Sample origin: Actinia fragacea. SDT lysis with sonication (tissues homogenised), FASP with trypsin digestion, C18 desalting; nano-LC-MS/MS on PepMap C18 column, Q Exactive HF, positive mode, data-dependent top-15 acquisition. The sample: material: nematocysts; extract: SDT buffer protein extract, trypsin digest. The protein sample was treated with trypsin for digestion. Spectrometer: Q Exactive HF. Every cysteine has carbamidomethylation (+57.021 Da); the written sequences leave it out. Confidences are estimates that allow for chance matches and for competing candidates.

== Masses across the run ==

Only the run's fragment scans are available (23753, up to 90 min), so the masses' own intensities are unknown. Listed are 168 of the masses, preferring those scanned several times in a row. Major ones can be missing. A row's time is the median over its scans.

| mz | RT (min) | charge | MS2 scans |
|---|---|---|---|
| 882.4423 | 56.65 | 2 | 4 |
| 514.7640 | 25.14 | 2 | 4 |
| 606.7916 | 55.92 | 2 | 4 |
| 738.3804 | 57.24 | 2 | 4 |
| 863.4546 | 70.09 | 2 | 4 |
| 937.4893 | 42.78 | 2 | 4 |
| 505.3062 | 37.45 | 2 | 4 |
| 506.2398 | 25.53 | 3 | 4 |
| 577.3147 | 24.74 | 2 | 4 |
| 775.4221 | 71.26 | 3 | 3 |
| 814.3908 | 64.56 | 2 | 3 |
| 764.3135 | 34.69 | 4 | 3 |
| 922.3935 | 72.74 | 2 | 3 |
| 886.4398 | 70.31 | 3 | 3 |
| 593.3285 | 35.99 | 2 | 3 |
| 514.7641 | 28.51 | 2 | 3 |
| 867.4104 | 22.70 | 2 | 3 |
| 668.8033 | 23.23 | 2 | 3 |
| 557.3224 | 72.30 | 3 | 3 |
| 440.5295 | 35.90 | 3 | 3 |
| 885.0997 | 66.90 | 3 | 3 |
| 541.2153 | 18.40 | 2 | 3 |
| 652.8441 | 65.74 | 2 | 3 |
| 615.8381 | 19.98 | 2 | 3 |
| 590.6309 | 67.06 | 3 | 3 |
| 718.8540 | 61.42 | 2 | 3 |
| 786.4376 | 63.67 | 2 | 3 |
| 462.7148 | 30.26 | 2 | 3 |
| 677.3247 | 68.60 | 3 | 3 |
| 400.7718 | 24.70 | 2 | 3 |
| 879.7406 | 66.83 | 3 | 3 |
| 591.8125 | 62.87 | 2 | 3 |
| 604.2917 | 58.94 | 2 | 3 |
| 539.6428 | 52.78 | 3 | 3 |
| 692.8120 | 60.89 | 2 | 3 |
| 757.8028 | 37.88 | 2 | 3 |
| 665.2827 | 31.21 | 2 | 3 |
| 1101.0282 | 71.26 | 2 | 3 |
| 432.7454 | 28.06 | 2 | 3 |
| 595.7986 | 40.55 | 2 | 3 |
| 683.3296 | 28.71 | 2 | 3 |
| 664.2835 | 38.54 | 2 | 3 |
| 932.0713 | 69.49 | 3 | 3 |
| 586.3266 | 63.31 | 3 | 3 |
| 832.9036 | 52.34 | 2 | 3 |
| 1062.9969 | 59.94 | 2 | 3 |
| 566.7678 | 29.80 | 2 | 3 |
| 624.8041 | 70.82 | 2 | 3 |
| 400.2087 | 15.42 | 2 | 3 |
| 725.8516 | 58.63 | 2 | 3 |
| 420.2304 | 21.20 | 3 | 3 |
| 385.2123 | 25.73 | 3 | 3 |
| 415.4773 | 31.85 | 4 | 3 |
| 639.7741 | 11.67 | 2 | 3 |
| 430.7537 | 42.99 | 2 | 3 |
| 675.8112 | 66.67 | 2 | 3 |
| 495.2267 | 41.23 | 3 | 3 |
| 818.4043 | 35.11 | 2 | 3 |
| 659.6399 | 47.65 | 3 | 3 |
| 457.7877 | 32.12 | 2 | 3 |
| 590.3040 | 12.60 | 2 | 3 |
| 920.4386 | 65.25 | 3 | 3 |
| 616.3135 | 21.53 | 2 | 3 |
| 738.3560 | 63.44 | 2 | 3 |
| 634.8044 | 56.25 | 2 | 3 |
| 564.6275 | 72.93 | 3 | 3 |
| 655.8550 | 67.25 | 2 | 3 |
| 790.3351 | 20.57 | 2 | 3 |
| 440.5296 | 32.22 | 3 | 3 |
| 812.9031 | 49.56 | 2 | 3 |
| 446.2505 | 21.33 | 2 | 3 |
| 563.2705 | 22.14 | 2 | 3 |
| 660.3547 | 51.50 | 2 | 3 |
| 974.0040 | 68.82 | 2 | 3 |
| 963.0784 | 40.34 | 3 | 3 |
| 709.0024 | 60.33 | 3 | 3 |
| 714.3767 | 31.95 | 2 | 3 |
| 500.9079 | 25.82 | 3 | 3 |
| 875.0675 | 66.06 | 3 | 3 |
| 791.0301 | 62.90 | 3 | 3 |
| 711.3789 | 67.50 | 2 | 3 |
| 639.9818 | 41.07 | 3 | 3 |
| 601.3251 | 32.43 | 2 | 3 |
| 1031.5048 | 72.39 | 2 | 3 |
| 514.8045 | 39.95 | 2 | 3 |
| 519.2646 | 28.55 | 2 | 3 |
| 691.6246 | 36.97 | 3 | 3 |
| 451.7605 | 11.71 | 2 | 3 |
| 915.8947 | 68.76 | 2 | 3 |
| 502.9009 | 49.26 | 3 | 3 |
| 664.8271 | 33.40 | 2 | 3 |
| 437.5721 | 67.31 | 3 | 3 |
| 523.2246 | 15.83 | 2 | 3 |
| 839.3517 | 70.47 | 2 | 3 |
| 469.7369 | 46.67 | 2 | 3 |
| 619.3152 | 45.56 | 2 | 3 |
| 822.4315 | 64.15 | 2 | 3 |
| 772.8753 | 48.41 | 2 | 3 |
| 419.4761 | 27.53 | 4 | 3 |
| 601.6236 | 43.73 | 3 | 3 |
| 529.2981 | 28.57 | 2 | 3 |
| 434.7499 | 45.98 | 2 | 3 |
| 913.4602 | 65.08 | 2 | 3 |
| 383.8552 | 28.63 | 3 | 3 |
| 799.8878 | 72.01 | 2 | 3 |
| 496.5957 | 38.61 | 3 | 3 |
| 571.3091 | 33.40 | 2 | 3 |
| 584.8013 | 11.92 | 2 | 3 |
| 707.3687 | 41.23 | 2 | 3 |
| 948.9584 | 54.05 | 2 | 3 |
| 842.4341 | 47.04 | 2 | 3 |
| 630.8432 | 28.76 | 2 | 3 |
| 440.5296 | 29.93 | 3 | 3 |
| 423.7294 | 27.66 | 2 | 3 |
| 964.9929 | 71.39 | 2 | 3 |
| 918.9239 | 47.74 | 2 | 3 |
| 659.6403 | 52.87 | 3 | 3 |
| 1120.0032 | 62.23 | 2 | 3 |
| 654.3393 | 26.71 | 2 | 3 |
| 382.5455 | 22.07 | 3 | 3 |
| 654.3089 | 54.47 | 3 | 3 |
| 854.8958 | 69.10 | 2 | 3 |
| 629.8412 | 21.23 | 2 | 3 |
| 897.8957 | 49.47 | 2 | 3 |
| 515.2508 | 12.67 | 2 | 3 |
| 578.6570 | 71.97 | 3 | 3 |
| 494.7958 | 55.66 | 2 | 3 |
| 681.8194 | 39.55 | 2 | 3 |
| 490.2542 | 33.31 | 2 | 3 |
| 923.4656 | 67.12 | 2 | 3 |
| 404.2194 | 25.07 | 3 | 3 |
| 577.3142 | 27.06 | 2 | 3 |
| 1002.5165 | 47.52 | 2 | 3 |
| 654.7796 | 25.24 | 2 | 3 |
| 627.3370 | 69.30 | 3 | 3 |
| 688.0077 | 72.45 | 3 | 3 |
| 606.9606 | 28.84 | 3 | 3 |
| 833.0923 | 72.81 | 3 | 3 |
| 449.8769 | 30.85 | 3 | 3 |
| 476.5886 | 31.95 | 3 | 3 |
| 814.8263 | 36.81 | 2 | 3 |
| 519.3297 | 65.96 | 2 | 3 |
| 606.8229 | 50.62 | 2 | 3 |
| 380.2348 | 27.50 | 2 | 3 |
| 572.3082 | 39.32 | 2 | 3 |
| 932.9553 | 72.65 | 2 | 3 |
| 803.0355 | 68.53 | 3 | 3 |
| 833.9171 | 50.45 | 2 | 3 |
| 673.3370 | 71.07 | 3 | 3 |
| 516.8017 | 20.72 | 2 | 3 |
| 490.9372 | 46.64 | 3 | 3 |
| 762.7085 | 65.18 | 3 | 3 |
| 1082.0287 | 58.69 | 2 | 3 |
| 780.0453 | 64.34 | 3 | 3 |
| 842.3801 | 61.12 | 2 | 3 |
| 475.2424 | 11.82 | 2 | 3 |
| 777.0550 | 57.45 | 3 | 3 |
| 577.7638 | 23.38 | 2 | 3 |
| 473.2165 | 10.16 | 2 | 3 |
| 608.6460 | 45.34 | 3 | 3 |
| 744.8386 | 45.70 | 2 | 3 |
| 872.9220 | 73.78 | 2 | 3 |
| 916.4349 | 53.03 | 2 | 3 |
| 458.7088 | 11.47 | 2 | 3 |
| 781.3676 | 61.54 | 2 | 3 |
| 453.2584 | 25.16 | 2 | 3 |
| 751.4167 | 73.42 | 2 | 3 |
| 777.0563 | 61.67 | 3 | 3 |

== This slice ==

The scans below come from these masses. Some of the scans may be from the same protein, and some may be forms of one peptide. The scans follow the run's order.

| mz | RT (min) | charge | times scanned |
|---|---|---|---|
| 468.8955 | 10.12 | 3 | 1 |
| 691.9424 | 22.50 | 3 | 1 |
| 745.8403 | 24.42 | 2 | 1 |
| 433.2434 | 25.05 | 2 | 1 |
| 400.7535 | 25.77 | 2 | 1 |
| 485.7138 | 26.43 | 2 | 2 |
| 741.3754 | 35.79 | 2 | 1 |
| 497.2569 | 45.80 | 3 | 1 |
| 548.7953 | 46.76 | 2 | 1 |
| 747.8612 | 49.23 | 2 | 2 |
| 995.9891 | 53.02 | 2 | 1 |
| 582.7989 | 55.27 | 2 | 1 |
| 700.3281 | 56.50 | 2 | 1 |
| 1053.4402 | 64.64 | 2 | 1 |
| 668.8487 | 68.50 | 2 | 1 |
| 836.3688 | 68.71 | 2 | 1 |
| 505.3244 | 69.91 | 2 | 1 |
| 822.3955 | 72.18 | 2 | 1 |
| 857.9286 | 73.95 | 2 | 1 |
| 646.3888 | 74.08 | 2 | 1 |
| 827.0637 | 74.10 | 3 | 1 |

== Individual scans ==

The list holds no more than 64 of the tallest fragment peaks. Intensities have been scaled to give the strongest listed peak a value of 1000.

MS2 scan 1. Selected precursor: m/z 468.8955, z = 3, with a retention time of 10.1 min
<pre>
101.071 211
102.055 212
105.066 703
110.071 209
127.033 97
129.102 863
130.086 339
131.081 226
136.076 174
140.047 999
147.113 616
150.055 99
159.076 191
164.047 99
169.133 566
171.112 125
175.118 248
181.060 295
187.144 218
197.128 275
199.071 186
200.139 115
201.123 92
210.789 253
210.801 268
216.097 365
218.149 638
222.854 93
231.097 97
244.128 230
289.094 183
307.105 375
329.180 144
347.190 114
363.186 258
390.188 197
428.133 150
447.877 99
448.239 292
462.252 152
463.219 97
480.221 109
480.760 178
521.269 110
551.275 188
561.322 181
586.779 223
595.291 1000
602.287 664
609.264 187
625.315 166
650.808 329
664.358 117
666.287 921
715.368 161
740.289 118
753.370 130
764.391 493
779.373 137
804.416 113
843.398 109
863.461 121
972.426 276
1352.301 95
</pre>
Ions assigned: immonium Q (101.07); immonium E (102.06); y1-H2O+ (129.10); y1-NH3+ (130.09); y1+ (147.11); b2-NH3+ (199.07); y2-H2O+ (200.14); y2-NH3+ (201.12); b2+ (216.10); y2+ (218.15); y3-H2O+ (329.18); y3+ (347.19); y4+ (448.24); precursor-NH3+++ (463.22); y8++ (480.76); y5+ (561.32); y10-NH3++ (586.78); y10++ (595.29); y11-NH3++ (650.81); y7+ (804.42)
Call: SQNDRDQLTEAK
Confidence: 99%
Source protein: leucine--tRNA ligase (LOC116308801, A0A6P8J5Z7, Actinia tenebrosa)

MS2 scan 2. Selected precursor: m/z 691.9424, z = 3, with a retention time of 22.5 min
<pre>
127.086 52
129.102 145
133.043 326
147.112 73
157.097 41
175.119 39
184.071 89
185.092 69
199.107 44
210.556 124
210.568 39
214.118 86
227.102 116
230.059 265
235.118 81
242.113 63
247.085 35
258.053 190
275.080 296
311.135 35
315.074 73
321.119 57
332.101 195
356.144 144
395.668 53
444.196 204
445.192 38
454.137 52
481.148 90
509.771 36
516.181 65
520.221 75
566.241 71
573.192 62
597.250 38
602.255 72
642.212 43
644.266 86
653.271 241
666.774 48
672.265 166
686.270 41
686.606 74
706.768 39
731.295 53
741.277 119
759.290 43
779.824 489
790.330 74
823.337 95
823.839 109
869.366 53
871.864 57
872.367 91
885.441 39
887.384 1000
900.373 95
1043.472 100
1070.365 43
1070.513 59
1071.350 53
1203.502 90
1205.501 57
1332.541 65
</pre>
Ions assigned: y1-H2O+ (129.10); a1+ (133.04); y1+ (147.11); internal GV (157.10); internal PS (185.09); internal PE-CO (199.11); internal PE (227.10); internal PH (235.12); internal GPS (242.11); a2+ (247.09); b2-NH3+ (258.05); b2+ (275.08); b3-NH3+ (315.07); b3+ (332.10); internal PEE (356.14); y6++ (395.67); y7++ (444.20); b5+ (516.18); y4+ (566.24); internal PEECG (573.19); y10++ (602.26); internal PHSCC (642.21); y5+ (653.27); y11++ (666.77); internal PEECGV (672.27); precursor-NH3+++ (686.27); precursor-NH3+++ isotope (686.61); y12++ (731.30); internal PHSCCV (741.28); y13++ (779.82); y6+ (790.33); y14++ (823.34); y14++ isotope (823.84); y7-H2O+ (869.37); y15++ (871.86); y15++ isotope (872.37); y7+ (887.38); y16++ (900.37); y9+ (1043.47); b10-H2O+ (1070.37); b10-NH3+ (1071.35); y10+ (1203.50); y11+ (1332.54)
Call: CNGPSPEECGVPHSCCVK
Confidence: 90%
Source protein: Tetraspanin (LOC116305016, A0A6P8IUG2, Actinia tenebrosa)

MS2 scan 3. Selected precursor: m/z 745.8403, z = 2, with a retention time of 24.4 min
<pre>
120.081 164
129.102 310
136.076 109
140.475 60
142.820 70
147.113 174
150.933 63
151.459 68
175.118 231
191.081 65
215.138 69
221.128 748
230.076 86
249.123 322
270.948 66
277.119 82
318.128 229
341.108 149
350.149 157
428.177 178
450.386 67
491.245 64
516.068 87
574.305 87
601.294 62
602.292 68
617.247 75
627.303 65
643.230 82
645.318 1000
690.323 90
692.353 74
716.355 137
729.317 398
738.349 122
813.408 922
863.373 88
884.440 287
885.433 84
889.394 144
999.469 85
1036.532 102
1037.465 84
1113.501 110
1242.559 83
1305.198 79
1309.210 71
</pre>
Ions assigned: immonium F (120.08); y1-H2O+ (129.10); y1+ (147.11); a2+ (221.13); internal ND (230.08); b2+ (249.12); internal FE (277.12); internal PGSAD (428.18); y5+ (491.25); y7-H2O+ (627.30); y7+ (645.32); y8+ (716.36); y9+ (813.41); y10+ (884.44); y11+ (999.47); y13+ (1242.56)
Call: TFENDAPAPGSADAK
Confidence: 99%
Source protein: leucine--tRNA ligase (LOC116308801, A0A6P8J5Z7, Actinia tenebrosa)

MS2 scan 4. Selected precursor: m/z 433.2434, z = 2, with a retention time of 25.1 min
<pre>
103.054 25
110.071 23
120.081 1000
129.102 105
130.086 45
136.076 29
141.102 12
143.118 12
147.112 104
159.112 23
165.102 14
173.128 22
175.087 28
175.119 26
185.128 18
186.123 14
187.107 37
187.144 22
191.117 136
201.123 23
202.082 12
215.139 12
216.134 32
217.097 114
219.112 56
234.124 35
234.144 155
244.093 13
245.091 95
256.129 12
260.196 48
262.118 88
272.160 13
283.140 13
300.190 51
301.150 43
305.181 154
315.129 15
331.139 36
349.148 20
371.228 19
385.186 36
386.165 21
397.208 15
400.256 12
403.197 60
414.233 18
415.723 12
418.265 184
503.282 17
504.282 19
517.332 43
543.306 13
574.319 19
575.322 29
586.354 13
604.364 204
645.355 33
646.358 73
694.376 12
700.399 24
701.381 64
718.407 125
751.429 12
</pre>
Ions assigned: immonium F (120.08); y1-H2O+ (129.10); y1-NH3+ (130.09); y1+ (147.11); internal SV-CO (159.11); internal LA (185.13); internal SV (187.11); y4-NH3++ (201.12); internal NS (202.08); y2-H2O+ (216.13); a2+ (234.12); y2+ (234.14); b2-NH3+ (245.09); b2+ (262.12); internal LAS (272.16); internal NSV-H2O (283.14); internal SVL (300.19); internal NSV (301.15); y3+ (305.18); b3-H2O+ (331.14); b3+ (349.15); internal SVLA (371.23); y4-H2O+ (400.26); internal NSVL (414.23); y4+ (418.27); y5+ (517.33); y6-H2O+ (586.35); y6+ (604.36); y7-H2O+ (700.40); y7-NH3+ (701.38); y7+ (718.41)
Call: FNSVLASK
Confidence: 99%
Source protein: Annexin (LOC116292804, A0A6P8HTJ7, Actinia tenebrosa)

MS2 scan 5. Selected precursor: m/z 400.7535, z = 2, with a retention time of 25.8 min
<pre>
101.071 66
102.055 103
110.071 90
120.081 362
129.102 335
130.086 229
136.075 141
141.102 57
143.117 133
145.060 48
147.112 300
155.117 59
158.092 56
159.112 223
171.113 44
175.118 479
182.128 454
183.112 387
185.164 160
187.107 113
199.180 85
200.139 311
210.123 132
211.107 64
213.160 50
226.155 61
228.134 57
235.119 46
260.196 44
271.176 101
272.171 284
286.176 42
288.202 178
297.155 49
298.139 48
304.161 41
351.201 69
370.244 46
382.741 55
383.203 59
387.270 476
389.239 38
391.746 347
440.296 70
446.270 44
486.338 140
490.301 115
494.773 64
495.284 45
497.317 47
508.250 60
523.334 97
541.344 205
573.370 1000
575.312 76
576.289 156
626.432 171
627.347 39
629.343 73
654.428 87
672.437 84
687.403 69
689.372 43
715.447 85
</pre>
Ions assigned: a1+ (101.07); y1-NH3+ (158.09); internal VS-CO (159.11); y1+ (175.12); internal VI-CO (185.16); internal VS (187.11); a2+ (200.14); b2-H2O+ (210.12); b2-NH3+ (211.11); internal VI (213.16); b2+ (228.13); y2-NH3+ (271.18); internal VSV (286.18); y2+ (288.20); b3-H2O+ (297.16); b3-NH3+ (298.14); y3-NH3+ (370.24); y3+ (387.27); precursor-H2O++ (391.75); y4+ (486.34); y5+ (573.37); y6-H2O+ (654.43); y6+ (672.44)
Call: QVSVVIR
Confidence: 99%
Source protein: Counting factor 60-like (LOC116299823, A0A6P8I8L1, Actinia tenebrosa)

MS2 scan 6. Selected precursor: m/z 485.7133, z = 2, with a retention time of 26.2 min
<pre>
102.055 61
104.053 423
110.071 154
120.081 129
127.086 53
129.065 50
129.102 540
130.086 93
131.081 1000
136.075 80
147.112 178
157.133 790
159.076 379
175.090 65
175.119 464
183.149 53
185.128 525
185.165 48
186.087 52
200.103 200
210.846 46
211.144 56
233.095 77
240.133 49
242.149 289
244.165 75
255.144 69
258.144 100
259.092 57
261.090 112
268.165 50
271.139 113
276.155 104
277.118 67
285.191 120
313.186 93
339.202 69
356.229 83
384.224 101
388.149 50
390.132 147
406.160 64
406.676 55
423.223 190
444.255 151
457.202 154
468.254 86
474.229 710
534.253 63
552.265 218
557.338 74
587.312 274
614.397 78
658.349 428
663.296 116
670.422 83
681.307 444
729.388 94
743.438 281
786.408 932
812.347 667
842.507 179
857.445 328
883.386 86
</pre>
Ions assigned: immonium E (102.06); immonium M (104.05); immonium F (120.08); y1-H2O+ (129.10); y1-NH3+ (130.09); a2+ (131.08); y1+ (147.11); b2+ (159.08); y2-H2O+ (258.14); y2+ (276.16); internal EEF-H2O (388.15); internal MEE (390.13); internal EEF (406.16); y6++ (406.68); y3+ (423.22); y4-H2O+ (534.25); y4+ (552.27); y5-H2O+ (663.30); y5+ (681.31); y6+ (812.35); y7+ (883.39)
Call: SAMEEFEK
Confidence: 99%
Source protein: Mitochondrial import receptor subunit TOM70-like (LOC116292097, A0A6P8HRE5, Actinia tenebrosa)

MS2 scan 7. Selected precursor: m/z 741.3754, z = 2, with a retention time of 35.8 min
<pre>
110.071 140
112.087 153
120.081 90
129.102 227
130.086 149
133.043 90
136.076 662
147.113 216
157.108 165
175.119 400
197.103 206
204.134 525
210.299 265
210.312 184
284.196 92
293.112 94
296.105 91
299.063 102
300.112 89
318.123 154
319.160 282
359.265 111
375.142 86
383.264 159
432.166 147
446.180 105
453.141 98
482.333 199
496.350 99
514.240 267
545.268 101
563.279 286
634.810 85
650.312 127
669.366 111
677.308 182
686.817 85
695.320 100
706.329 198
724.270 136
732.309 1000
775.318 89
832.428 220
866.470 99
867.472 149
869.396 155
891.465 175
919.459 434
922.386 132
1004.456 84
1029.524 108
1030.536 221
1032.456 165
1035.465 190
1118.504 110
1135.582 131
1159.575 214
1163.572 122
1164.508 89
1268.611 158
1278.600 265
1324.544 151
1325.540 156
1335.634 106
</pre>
Ions assigned: immonium R-NH3 (112.09); immonium F (120.08); y1-H2O+ (129.10); y1-NH3+ (130.09); immonium Y (136.08); y1+ (147.11); b2-NH3+ (197.10); y2+ (204.13); y3+ (319.16); y5-H2O+ (545.27); y5+ (563.28); y12++ (634.81); y6+ (650.31); b7+ (669.37); b8+ (832.43); a9+ (891.47); b9+ (919.46); a11+ (1135.58); b11+ (1163.57); y12+ (1268.61); b12+ (1278.60); b13+ (1335.63)
Call: GRPSVTAYSPFDGK
Confidence: 99%
Source protein: Annexin (LOC116292804, A0A6P8HTJ7, Actinia tenebrosa)

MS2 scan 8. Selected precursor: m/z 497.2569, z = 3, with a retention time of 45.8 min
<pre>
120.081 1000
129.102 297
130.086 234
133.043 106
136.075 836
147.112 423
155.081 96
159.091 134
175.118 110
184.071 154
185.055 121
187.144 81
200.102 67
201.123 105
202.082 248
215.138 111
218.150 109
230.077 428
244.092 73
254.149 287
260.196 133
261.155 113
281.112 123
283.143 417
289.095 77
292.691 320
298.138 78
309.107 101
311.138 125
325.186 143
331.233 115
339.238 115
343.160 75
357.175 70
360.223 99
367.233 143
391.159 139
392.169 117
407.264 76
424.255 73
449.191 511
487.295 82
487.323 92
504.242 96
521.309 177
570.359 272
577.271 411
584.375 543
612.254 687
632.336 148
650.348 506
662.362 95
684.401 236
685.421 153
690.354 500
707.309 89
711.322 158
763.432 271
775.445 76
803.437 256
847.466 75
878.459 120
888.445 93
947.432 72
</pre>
Ions assigned: none
Call: none found

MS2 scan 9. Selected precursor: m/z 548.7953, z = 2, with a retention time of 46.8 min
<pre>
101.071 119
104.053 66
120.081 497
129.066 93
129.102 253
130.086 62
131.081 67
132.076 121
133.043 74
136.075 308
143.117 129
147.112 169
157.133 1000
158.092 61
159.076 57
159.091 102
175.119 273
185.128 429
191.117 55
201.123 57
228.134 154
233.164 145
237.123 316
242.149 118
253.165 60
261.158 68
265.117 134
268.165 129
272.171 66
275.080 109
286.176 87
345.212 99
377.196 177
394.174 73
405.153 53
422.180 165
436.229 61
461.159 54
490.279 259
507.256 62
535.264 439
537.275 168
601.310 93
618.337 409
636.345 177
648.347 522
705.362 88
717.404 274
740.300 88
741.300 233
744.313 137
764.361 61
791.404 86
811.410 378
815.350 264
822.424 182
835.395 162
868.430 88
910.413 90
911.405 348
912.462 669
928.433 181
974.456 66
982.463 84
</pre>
Ions assigned: immonium C(cam) (133.04); immonium Y (136.08); a2+ (157.13); y1-NH3+ (158.09); y1+ (175.12); b2+ (185.13); b3-H2O+ (268.17); b3+ (286.18); y3-NH3+ (405.15); y3+ (422.18); y4+ (535.26); y5+ (648.35); y6+ (811.41); y7+ (912.46)
Call: AITYLLCSR
Confidence: 99%
Source protein: Annexin (LOC116292804, A0A6P8HTJ7, Actinia tenebrosa)

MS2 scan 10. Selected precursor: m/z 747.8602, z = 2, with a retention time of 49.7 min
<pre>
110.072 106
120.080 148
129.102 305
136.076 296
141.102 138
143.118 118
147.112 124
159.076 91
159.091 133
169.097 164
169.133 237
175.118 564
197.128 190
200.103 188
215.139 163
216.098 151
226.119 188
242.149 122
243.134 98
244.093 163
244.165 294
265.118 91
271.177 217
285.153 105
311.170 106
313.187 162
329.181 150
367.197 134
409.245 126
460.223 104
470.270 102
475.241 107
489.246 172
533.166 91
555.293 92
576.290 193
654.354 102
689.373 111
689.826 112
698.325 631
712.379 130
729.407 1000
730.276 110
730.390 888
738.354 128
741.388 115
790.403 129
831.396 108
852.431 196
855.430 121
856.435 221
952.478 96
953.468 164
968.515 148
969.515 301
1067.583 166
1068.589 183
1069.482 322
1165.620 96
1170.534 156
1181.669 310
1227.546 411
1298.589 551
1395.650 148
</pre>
Ions assigned: immonium Y (136.08); immonium W (159.09); a2+ (169.13); y1+ (175.12); b2+ (197.13); internal GTG (216.10); internal PAG (226.12); y4+ (475.24); y5+ (576.29); y6+ (689.37); y13++ (698.33); y7+ (852.43); y9+ (1069.48); y10+ (1170.53); y11+ (1227.55); y12+ (1298.59); y13+ (1395.65)
Call: VPAGTGCYITGWGR
Confidence: 99%
Source protein: Chymotrypsinogen B-like isoform X1 (LOC116307992, A0A6P8J2I6, Actinia tenebrosa)
Likely interfering peptide: QAILVLNSPSPPTR/2 at m/z 746.93, with b2+ (200.10); b3+ (313.19); y4+ (470.27); y6+ (654.35); y7+ (741.39); y8+ (855.43); y9+ (968.52); y10+ (1067.58)

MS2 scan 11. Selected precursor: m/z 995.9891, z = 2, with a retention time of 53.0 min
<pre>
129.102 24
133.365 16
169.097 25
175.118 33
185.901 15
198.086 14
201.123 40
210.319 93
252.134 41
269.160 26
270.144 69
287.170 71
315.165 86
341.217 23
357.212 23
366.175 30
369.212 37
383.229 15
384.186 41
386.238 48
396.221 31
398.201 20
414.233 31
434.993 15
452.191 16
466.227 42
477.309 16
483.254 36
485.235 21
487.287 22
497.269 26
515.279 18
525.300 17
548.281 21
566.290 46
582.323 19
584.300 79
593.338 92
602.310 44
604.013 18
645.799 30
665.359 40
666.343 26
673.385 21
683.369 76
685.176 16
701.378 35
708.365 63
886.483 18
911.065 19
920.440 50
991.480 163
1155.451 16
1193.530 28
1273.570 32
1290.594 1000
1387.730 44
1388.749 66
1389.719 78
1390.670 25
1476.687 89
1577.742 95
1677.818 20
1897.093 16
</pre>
Ions assigned: internal AP (169.10); y1+ (175.12); b3-H2O+ (198.09); internal VT (201.12); a4+ (287.17); b4+ (315.17); internal TGVV (357.21); a5+ (386.24); b5-H2O+ (396.22); b5+ (414.23); a6+ (487.29); b6-H2O+ (497.27); b6+ (515.28); b7-H2O+ (584.30); y5+ (593.34); b7+ (602.31); y12++ (645.80); a8+ (673.39); b8-H2O+ (683.37); b8+ (701.38); y6+ (708.37); y8+ (920.44); y9+ (991.48); y11+ (1193.53); y12-NH3+ (1273.57); y12+ (1290.59); y14+ (1476.69); y15+ (1577.74)
Call: GTGVVTSVPSDAPDDYAALR
Confidence: 99%
Source protein: leucine--tRNA ligase (LOC116308801, A0A6P8J5Z7, Actinia tenebrosa)

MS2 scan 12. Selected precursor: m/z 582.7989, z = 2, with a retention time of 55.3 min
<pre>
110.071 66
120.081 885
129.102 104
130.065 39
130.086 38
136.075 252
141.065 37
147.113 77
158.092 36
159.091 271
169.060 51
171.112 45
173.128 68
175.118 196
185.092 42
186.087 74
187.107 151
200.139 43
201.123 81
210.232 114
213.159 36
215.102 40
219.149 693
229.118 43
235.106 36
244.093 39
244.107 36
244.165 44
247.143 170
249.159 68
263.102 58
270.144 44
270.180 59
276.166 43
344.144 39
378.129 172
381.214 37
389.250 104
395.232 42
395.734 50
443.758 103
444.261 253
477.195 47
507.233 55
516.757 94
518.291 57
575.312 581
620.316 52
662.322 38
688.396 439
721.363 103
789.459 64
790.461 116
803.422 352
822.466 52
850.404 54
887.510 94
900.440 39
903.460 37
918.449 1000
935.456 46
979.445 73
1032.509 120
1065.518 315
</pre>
Ions assigned: immonium F (120.08); y1-NH3+ (158.09); internal LG (171.11); y1+ (175.12); internal DL-CO (201.12); a2+ (219.15); internal DL (229.12); internal FD-CO (235.11); b2+ (247.14); internal FD (263.10); y2+ (276.17); internal DDL (344.14); internal FDD (378.13); y3+ (389.25); b4+ (477.20); y4+ (518.29); y5+ (575.31); y6+ (688.40); y7+ (803.42); y8-H2O+ (900.44); y8+ (918.45); y9+ (1065.52)
Call: VFDDLGELTR
Confidence: 99%
Source protein: Uncharacterized protein LOC116300779 isoform X1 (LOC116300779, A0A6P8IFP2, Actinia tenebrosa)

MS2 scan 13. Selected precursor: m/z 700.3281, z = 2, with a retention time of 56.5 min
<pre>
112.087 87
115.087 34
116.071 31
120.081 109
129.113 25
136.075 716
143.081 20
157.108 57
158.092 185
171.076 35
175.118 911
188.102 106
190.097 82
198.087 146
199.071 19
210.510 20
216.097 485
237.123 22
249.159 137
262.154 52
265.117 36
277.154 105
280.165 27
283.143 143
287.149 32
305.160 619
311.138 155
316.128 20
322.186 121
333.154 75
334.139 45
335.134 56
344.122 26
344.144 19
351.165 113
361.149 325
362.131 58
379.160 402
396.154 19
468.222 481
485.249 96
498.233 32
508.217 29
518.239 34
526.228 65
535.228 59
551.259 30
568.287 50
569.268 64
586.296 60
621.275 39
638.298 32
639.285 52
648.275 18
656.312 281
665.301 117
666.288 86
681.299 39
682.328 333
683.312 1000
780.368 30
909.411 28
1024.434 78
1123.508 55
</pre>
Ions assigned: immonium R-NH3 (112.09); immonium R (129.11); immonium Y (136.08); y1-H2O+ (157.11); y1-NH3+ (158.09); y1+ (175.12); a2+ (249.16); b2+ (277.15); internal VDE (344.14); y4+ (518.24); y5+ (681.30); y6+ (780.37); y7+ (909.41); y8+ (1024.43); y9+ (1123.51)
Call: YLVDEVYPDMR
Confidence: 90%
Source protein: Uncharacterized protein LOC116307162 (LOC116307162, A0A6P8J5H2, Actinia tenebrosa)

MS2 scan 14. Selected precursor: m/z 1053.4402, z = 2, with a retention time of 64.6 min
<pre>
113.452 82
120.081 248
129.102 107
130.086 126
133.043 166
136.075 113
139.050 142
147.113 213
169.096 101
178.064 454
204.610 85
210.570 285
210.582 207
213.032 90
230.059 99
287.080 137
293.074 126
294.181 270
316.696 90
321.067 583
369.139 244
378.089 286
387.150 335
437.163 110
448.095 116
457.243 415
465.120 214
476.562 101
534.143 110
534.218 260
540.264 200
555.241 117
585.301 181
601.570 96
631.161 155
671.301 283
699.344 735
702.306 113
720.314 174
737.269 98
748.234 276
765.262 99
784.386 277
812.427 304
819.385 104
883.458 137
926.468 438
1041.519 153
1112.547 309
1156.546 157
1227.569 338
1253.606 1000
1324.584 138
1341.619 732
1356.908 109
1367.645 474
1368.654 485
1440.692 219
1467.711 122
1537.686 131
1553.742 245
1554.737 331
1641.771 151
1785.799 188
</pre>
Ions assigned: immonium F (120.08); y1-H2O+ (129.10); y1-NH3+ (130.09); a1+ (133.04); immonium Y (136.08); y1+ (147.11); a2+ (293.07); y2+ (294.18); b2+ (321.07); b3+ (378.09); y3+ (457.24); b4+ (465.12); b5-H2O+ (534.14); y4+ (585.30); y5+ (699.34); a7+ (737.27); b7-NH3+ (748.23); b7+ (765.26); y6+ (812.43); y7+ (926.47); y8+ (1112.55); y9+ (1227.57); y10-NH3+ (1324.58); y10+ (1341.62); y11+ (1440.69); y12+ (1554.74); y13+ (1641.77); y15+ (1785.80)
Call: CCGSSNVNDWNINQYFK
Confidence: 99%
Source protein: Tetraspanin (LOC116305016, A0A6P8IUG2, Actinia tenebrosa)

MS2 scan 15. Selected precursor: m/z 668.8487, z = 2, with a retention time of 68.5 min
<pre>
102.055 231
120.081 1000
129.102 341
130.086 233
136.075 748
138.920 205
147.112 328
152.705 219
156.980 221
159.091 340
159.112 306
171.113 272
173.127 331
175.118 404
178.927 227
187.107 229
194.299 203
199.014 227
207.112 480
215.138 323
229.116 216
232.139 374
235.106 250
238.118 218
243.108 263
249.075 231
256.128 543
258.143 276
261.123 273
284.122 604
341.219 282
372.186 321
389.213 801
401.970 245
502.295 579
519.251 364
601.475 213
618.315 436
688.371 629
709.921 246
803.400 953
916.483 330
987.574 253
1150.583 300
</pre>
Ions assigned: immonium F (120.08); y1-H2O+ (129.10); y1-NH3+ (130.09); y1+ (147.11); immonium W (159.09); a2+ (159.11); b2+ (187.11); internal SF-CO (207.11); internal ID (229.12); internal SF (235.11); internal NQ (243.11); b3-H2O+ (256.13); y2-NH3+ (258.14); y3-NH3+ (372.19); y3+ (389.21); y4+ (502.30); y5+ (688.37); y6+ (803.40); y7+ (916.48); y9+ (1150.58)
Call: VSSFIDWINQK
Confidence: 99%
Source protein: Chymotrypsinogen B-like isoform X1 (LOC116307992, A0A6P8J2I6, Actinia tenebrosa)

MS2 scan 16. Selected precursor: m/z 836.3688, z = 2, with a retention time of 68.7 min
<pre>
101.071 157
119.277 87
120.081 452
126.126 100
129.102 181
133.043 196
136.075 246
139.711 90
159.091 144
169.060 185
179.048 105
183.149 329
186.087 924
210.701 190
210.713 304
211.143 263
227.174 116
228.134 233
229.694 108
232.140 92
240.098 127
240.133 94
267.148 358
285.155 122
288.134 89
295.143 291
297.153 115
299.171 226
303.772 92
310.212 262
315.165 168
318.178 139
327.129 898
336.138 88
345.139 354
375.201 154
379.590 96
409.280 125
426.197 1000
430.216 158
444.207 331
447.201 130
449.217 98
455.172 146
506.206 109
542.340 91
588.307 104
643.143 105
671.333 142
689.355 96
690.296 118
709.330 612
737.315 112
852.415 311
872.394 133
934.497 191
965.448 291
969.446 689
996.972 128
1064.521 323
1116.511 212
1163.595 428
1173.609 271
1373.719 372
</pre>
Ions assigned: immonium F (120.08); y1-H2O+ (129.10); immonium C(cam) (133.04); immonium Y (136.08); a2+ (267.15); b2+ (295.14); y3+ (318.18); y4+ (449.22); b3+ (455.17); internal CTFP (506.21); y6+ (709.33); y7+ (872.39); y8+ (969.45); y9+ (1116.51)
Call: FFCTFPYPYMNGK
Confidence: 99%
Source protein: leucine--tRNA ligase (LOC116308801, A0A6P8J5Z7, Actinia tenebrosa)
Likely interfering peptide: GQLPIVVFNDDVVEK/2 at m/z 836.45, with b2+ (186.09); b3+ (299.17); y8+ (965.45); y9+ (1064.52); y10+ (1163.60); y12+ (1373.72)

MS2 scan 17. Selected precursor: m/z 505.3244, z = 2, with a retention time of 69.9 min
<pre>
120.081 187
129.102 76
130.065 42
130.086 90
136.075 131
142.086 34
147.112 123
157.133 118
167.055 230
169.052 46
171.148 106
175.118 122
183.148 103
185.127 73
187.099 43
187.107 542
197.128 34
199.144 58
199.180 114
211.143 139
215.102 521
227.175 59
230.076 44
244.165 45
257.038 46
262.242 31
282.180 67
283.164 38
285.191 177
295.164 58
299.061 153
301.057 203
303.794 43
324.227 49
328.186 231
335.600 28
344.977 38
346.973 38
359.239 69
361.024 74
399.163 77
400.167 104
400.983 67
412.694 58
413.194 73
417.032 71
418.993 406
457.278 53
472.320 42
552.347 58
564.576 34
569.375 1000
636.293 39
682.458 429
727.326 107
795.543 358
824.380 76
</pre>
Ions assigned: internal LA-CO (157.13); y1+ (175.12); internal LP-CO (183.15); internal LA (185.13); a2+ (187.11); internal IL-CO (199.18); internal LP (211.14); b2+ (215.10); internal IL (227.18); internal PLA (282.18); y5++ (285.19); internal ILP (324.23); b3+ (328.19); y3+ (359.24); y4+ (472.32); y5-NH3+ (552.35); y5+ (569.38); y6+ (682.46); y7+ (795.54)
Call: DVILPLALR
Confidence: 99%
Source protein: Uncharacterized protein LOC116307162 (LOC116307162, A0A6P8J5H2, Actinia tenebrosa)

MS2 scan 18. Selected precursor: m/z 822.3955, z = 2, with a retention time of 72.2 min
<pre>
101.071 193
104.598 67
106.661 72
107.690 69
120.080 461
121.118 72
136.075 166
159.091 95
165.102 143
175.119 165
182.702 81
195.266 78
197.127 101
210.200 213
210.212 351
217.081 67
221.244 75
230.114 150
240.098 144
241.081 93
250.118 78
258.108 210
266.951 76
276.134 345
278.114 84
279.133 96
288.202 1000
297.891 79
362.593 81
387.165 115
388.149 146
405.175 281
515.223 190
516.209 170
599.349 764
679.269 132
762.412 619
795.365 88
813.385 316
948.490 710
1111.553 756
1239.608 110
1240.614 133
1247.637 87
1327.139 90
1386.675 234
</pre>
Ions assigned: a1+ (101.07); immonium F (120.08); immonium Y (136.08); immonium W (159.09); y1+ (175.12); internal PV (197.13); a2+ (230.11); b2-H2O+ (240.10); b2-NH3+ (241.08); b2+ (258.11); internal FQ (276.13); y2+ (288.20); b3-H2O+ (387.17); b3-NH3+ (388.15); b3+ (405.18); b4-H2O+ (515.22); b4-NH3+ (516.21); y5+ (599.35); b5-NH3+ (679.27); y6+ (762.41); precursor-H2O++ (813.39); y7+ (948.49); y8+ (1111.55); y9+ (1239.61); y9+ isotope (1240.61); y10+ (1386.68)
Call: QEFQYWYPVDLR
Confidence: 99%
Source protein: leucine--tRNA ligase (LOC116308801, A0A6P8J5Z7, Actinia tenebrosa)

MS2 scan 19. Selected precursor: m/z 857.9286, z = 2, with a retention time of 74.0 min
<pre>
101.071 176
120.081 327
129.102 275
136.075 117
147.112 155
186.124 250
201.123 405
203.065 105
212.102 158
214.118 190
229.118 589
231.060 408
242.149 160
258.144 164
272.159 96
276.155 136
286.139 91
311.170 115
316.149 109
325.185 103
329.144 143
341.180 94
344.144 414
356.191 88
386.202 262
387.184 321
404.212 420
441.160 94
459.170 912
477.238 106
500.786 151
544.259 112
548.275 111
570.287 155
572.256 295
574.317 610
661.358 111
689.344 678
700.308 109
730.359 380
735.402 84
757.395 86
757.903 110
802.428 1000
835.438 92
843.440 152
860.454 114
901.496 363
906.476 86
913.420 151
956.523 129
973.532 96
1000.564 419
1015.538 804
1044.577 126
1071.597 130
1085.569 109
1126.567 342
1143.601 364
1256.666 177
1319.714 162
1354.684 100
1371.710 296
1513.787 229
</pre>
Ions assigned: immonium Q (101.07); y1-H2O+ (129.10); y1+ (147.11); internal NV-CO (186.12); internal DI-CO (201.12); a2+ (203.07); internal NV (214.12); internal DI (229.12); b2+ (231.06); internal LQ (242.15); y2-H2O+ (258.14); y2+ (276.16); internal IDG (286.14); a3+ (316.15); b3+ (344.14); internal LQN (356.19); y3-H2O+ (386.20); y3-NH3+ (387.18); y3+ (404.21); b4-H2O+ (441.16); b4+ (459.17); a5+ (544.26); b5+ (572.26); y5+ (574.32); y6+ (689.34); b6+ (700.31); y7+ (802.43); y8+ (901.50); b8+ (913.42); y9+ (1015.54); y10-NH3+ (1126.57); y10+ (1143.60); y12-NH3+ (1354.68); y12+ (1371.71)
Call: DDIDLQNVIDGIQEK
Confidence: 99%
Source protein: Tetraspanin (LOC116305016, A0A6P8IUG2, Actinia tenebrosa)

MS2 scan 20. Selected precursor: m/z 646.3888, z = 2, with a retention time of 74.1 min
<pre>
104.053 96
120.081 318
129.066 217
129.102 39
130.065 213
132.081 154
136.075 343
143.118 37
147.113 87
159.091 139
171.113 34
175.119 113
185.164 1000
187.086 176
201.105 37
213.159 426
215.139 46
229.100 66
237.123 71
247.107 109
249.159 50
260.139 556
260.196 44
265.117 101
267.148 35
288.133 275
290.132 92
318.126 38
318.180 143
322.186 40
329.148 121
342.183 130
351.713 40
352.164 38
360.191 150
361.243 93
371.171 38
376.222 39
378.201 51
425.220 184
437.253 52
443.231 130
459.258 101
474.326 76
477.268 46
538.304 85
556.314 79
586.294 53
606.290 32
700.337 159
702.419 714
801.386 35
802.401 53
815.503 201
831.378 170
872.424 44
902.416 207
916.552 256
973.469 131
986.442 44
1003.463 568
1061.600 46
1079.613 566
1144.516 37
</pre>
Ions assigned: immonium M (104.05); y1-H2O+ (129.10); immonium Y (136.08); y1+ (147.11); a2+ (185.16); internal PM-CO (201.11); b2+ (213.16); internal TL (215.14); internal PM (229.10); internal YT-CO (237.12); internal YT-H2O (247.11); y2+ (260.20); internal YT (265.12); internal LPM (342.18); y6++ (351.71); internal IYT-H2O (360.19); y3+ (361.24); b3+ (376.22); internal IYT (378.20); internal TLPM (443.23); b4-H2O+ (459.26); y4+ (474.33); b4+ (477.27); internal PMLTI (556.31); y6+ (702.42); y7+ (815.50); y8+ (916.55); y9-H2O+ (1061.60); y9+ (1079.61)
Call: VIYTLPMLTIK
Confidence: 99%
Source protein: leucine--tRNA ligase (LOC116308801, A0A6P8J5Z7, Actinia tenebrosa)
Likely interfering peptide: TWTAMNTYFR/2 at m/z 645.80, with y1+ (175.12); b2+ (288.13); y2+ (322.19); y4+ (586.29); y5+ (700.34); y6+ (831.38); y7+ (902.42); y8+ (1003.46)

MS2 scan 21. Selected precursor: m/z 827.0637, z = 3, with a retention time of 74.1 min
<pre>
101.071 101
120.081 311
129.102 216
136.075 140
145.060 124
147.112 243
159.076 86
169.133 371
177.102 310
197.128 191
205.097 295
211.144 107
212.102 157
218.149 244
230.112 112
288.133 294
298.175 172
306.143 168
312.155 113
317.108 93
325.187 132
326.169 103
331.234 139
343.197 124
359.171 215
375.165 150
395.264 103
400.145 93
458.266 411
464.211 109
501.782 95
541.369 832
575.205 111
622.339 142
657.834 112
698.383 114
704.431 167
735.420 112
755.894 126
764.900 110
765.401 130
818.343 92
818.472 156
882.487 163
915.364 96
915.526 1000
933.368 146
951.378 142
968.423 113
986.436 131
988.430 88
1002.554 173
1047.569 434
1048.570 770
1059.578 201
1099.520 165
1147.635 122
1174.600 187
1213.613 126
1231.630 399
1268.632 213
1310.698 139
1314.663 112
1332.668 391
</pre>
Ions assigned: immonium F (120.08); y1-H2O+ (129.10); immonium Y (136.08); internal GS (145.06); y1+ (147.11); internal AS (159.08); internal PV-CO (169.13); a2+ (177.10); internal PV (197.13); b2+ (205.10); internal PL (211.14); internal PN (212.10); y2+ (218.15); b3-H2O+ (288.13); internal PVT (298.18); b3+ (306.14); internal DPV (312.16); internal GN(+0.98)GS (317.11); y3+ (331.23); b4-H2O+ (359.17); internal PNY (375.17); internal PLLA (395.26); y8++ (458.27); b5+ (464.21); y9++ (501.78); y5+ (541.37); y13-H2O++ (657.83); internal PNYPLL (698.38); y6+ (704.43); y15-H2O++ (755.89); y15++ (764.90); y15++ isotope (765.40); b8-H2O+ (818.34); y7+ (818.47); y8+ (915.53); b9-H2O+ (933.37); b9+ (951.38); y9+ (1002.55); y10+ (1059.58); y11+ (1174.60); y12-H2O+ (1213.61); y12+ (1231.63); y13-H2O+ (1314.66); y13+ (1332.67)
Call: GFTASEGWDPVTGN(+0.98)GSPNYPLLAK
Confidence: 99%
Source protein: Tripeptidyl-peptidase 1 (LOC116287345, A0A6P8HB33, Actinia tenebrosa)

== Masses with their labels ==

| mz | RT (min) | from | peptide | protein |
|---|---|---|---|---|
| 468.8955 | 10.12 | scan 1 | SQNDRDQLTEAK | leucine--tRNA ligase (A0A6P8J5Z7) |
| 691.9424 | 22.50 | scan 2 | CNGPSPEECGVPHSCCVK | Tetraspanin (A0A6P8IUG2) |
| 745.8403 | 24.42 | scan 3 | TFENDAPAPGSADAK | leucine--tRNA ligase (A0A6P8J5Z7) |
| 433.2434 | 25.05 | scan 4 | FNSVLASK | Annexin (A0A6P8HTJ7) |
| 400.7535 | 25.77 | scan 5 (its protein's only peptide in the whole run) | QVSVVIR | Counting factor 60-like (A0A6P8I8L1) (rests on one peptide) |
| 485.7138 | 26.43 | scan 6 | SAMEEFEK | Mitochondrial import receptor subunit TOM70-like (A0A6P8HRE5) |
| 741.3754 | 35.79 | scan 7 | GRPSVTAYSPFDGK | Annexin (A0A6P8HTJ7) |
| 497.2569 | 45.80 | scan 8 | unlabelled | - |
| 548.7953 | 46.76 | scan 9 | AITYLLCSR | Annexin (A0A6P8HTJ7) |
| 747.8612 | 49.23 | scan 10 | VPAGTGCYITGWGR | Chymotrypsinogen B-like isoform X1 (A0A6P8J2I6) |
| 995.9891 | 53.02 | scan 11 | GTGVVTSVPSDAPDDYAALR | leucine--tRNA ligase (A0A6P8J5Z7) |
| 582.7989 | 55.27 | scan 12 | VFDDLGELTR | Uncharacterized protein LOC116300779 isoform X1 (A0A6P8IFP2) |
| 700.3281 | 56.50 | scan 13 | YLVDEVYPDMR | Uncharacterized protein LOC116307162 (A0A6P8J5H2) |
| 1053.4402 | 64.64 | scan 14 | CCGSSNVNDWNINQYFK | Tetraspanin (A0A6P8IUG2) |
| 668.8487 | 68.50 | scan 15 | VSSFIDWINQK | Chymotrypsinogen B-like isoform X1 (A0A6P8J2I6) |
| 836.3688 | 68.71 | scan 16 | FFCTFPYPYMNGK | leucine--tRNA ligase (A0A6P8J5Z7) |
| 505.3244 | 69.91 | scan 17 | DVILPLALR | Uncharacterized protein LOC116307162 (A0A6P8J5H2) |
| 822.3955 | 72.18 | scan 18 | QEFQYWYPVDLR | leucine--tRNA ligase (A0A6P8J5Z7) |
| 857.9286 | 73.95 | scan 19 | DDIDLQNVIDGIQEK | Tetraspanin (A0A6P8IUG2) |
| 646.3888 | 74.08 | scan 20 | VIYTLPMLTIK | leucine--tRNA ligase (A0A6P8J5Z7) |
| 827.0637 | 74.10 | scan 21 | GFTASEGWDPVTGN(+0.98)GSPNYPLLAK | Tripeptidyl-peptidase 1 (A0A6P8HB33) |

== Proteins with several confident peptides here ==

- Scans 1, 3, 11, 16, 18 and 20: 6 peptides of leucine--tRNA ligase (LOC116308801, A0A6P8J5Z7, Actinia tenebrosa). These scans cover residues 69-83, 87-99, 400-410, 414-433, 482-493 and 689-700 of its 728 residues.
- Scans 2, 14 and 19: 3 peptides of Tetraspanin (LOC116305016, A0A6P8IUG2, Actinia tenebrosa). These scans cover residues 132-146 and 149-183 of its 284 residues.
- Scans 4, 7 and 9: 3 peptides of Annexin (LOC116292804, A0A6P8HTJ7, Actinia tenebrosa). These scans cover residues 170-183, 202-210 and 359-366 of its 485 residues.
- Scans 10 and 15: 2 peptides of Chymotrypsinogen B-like isoform X1 (LOC116307992, A0A6P8J2I6, Actinia tenebrosa). These scans cover residues 146-159 and 249-259 of its 306 residues.
- Scans 13 and 17: 2 peptides of Uncharacterized protein LOC116307162 (LOC116307162, A0A6P8J5H2, Actinia tenebrosa). These scans cover residues 167-177 and 179-187 of its 488 residues.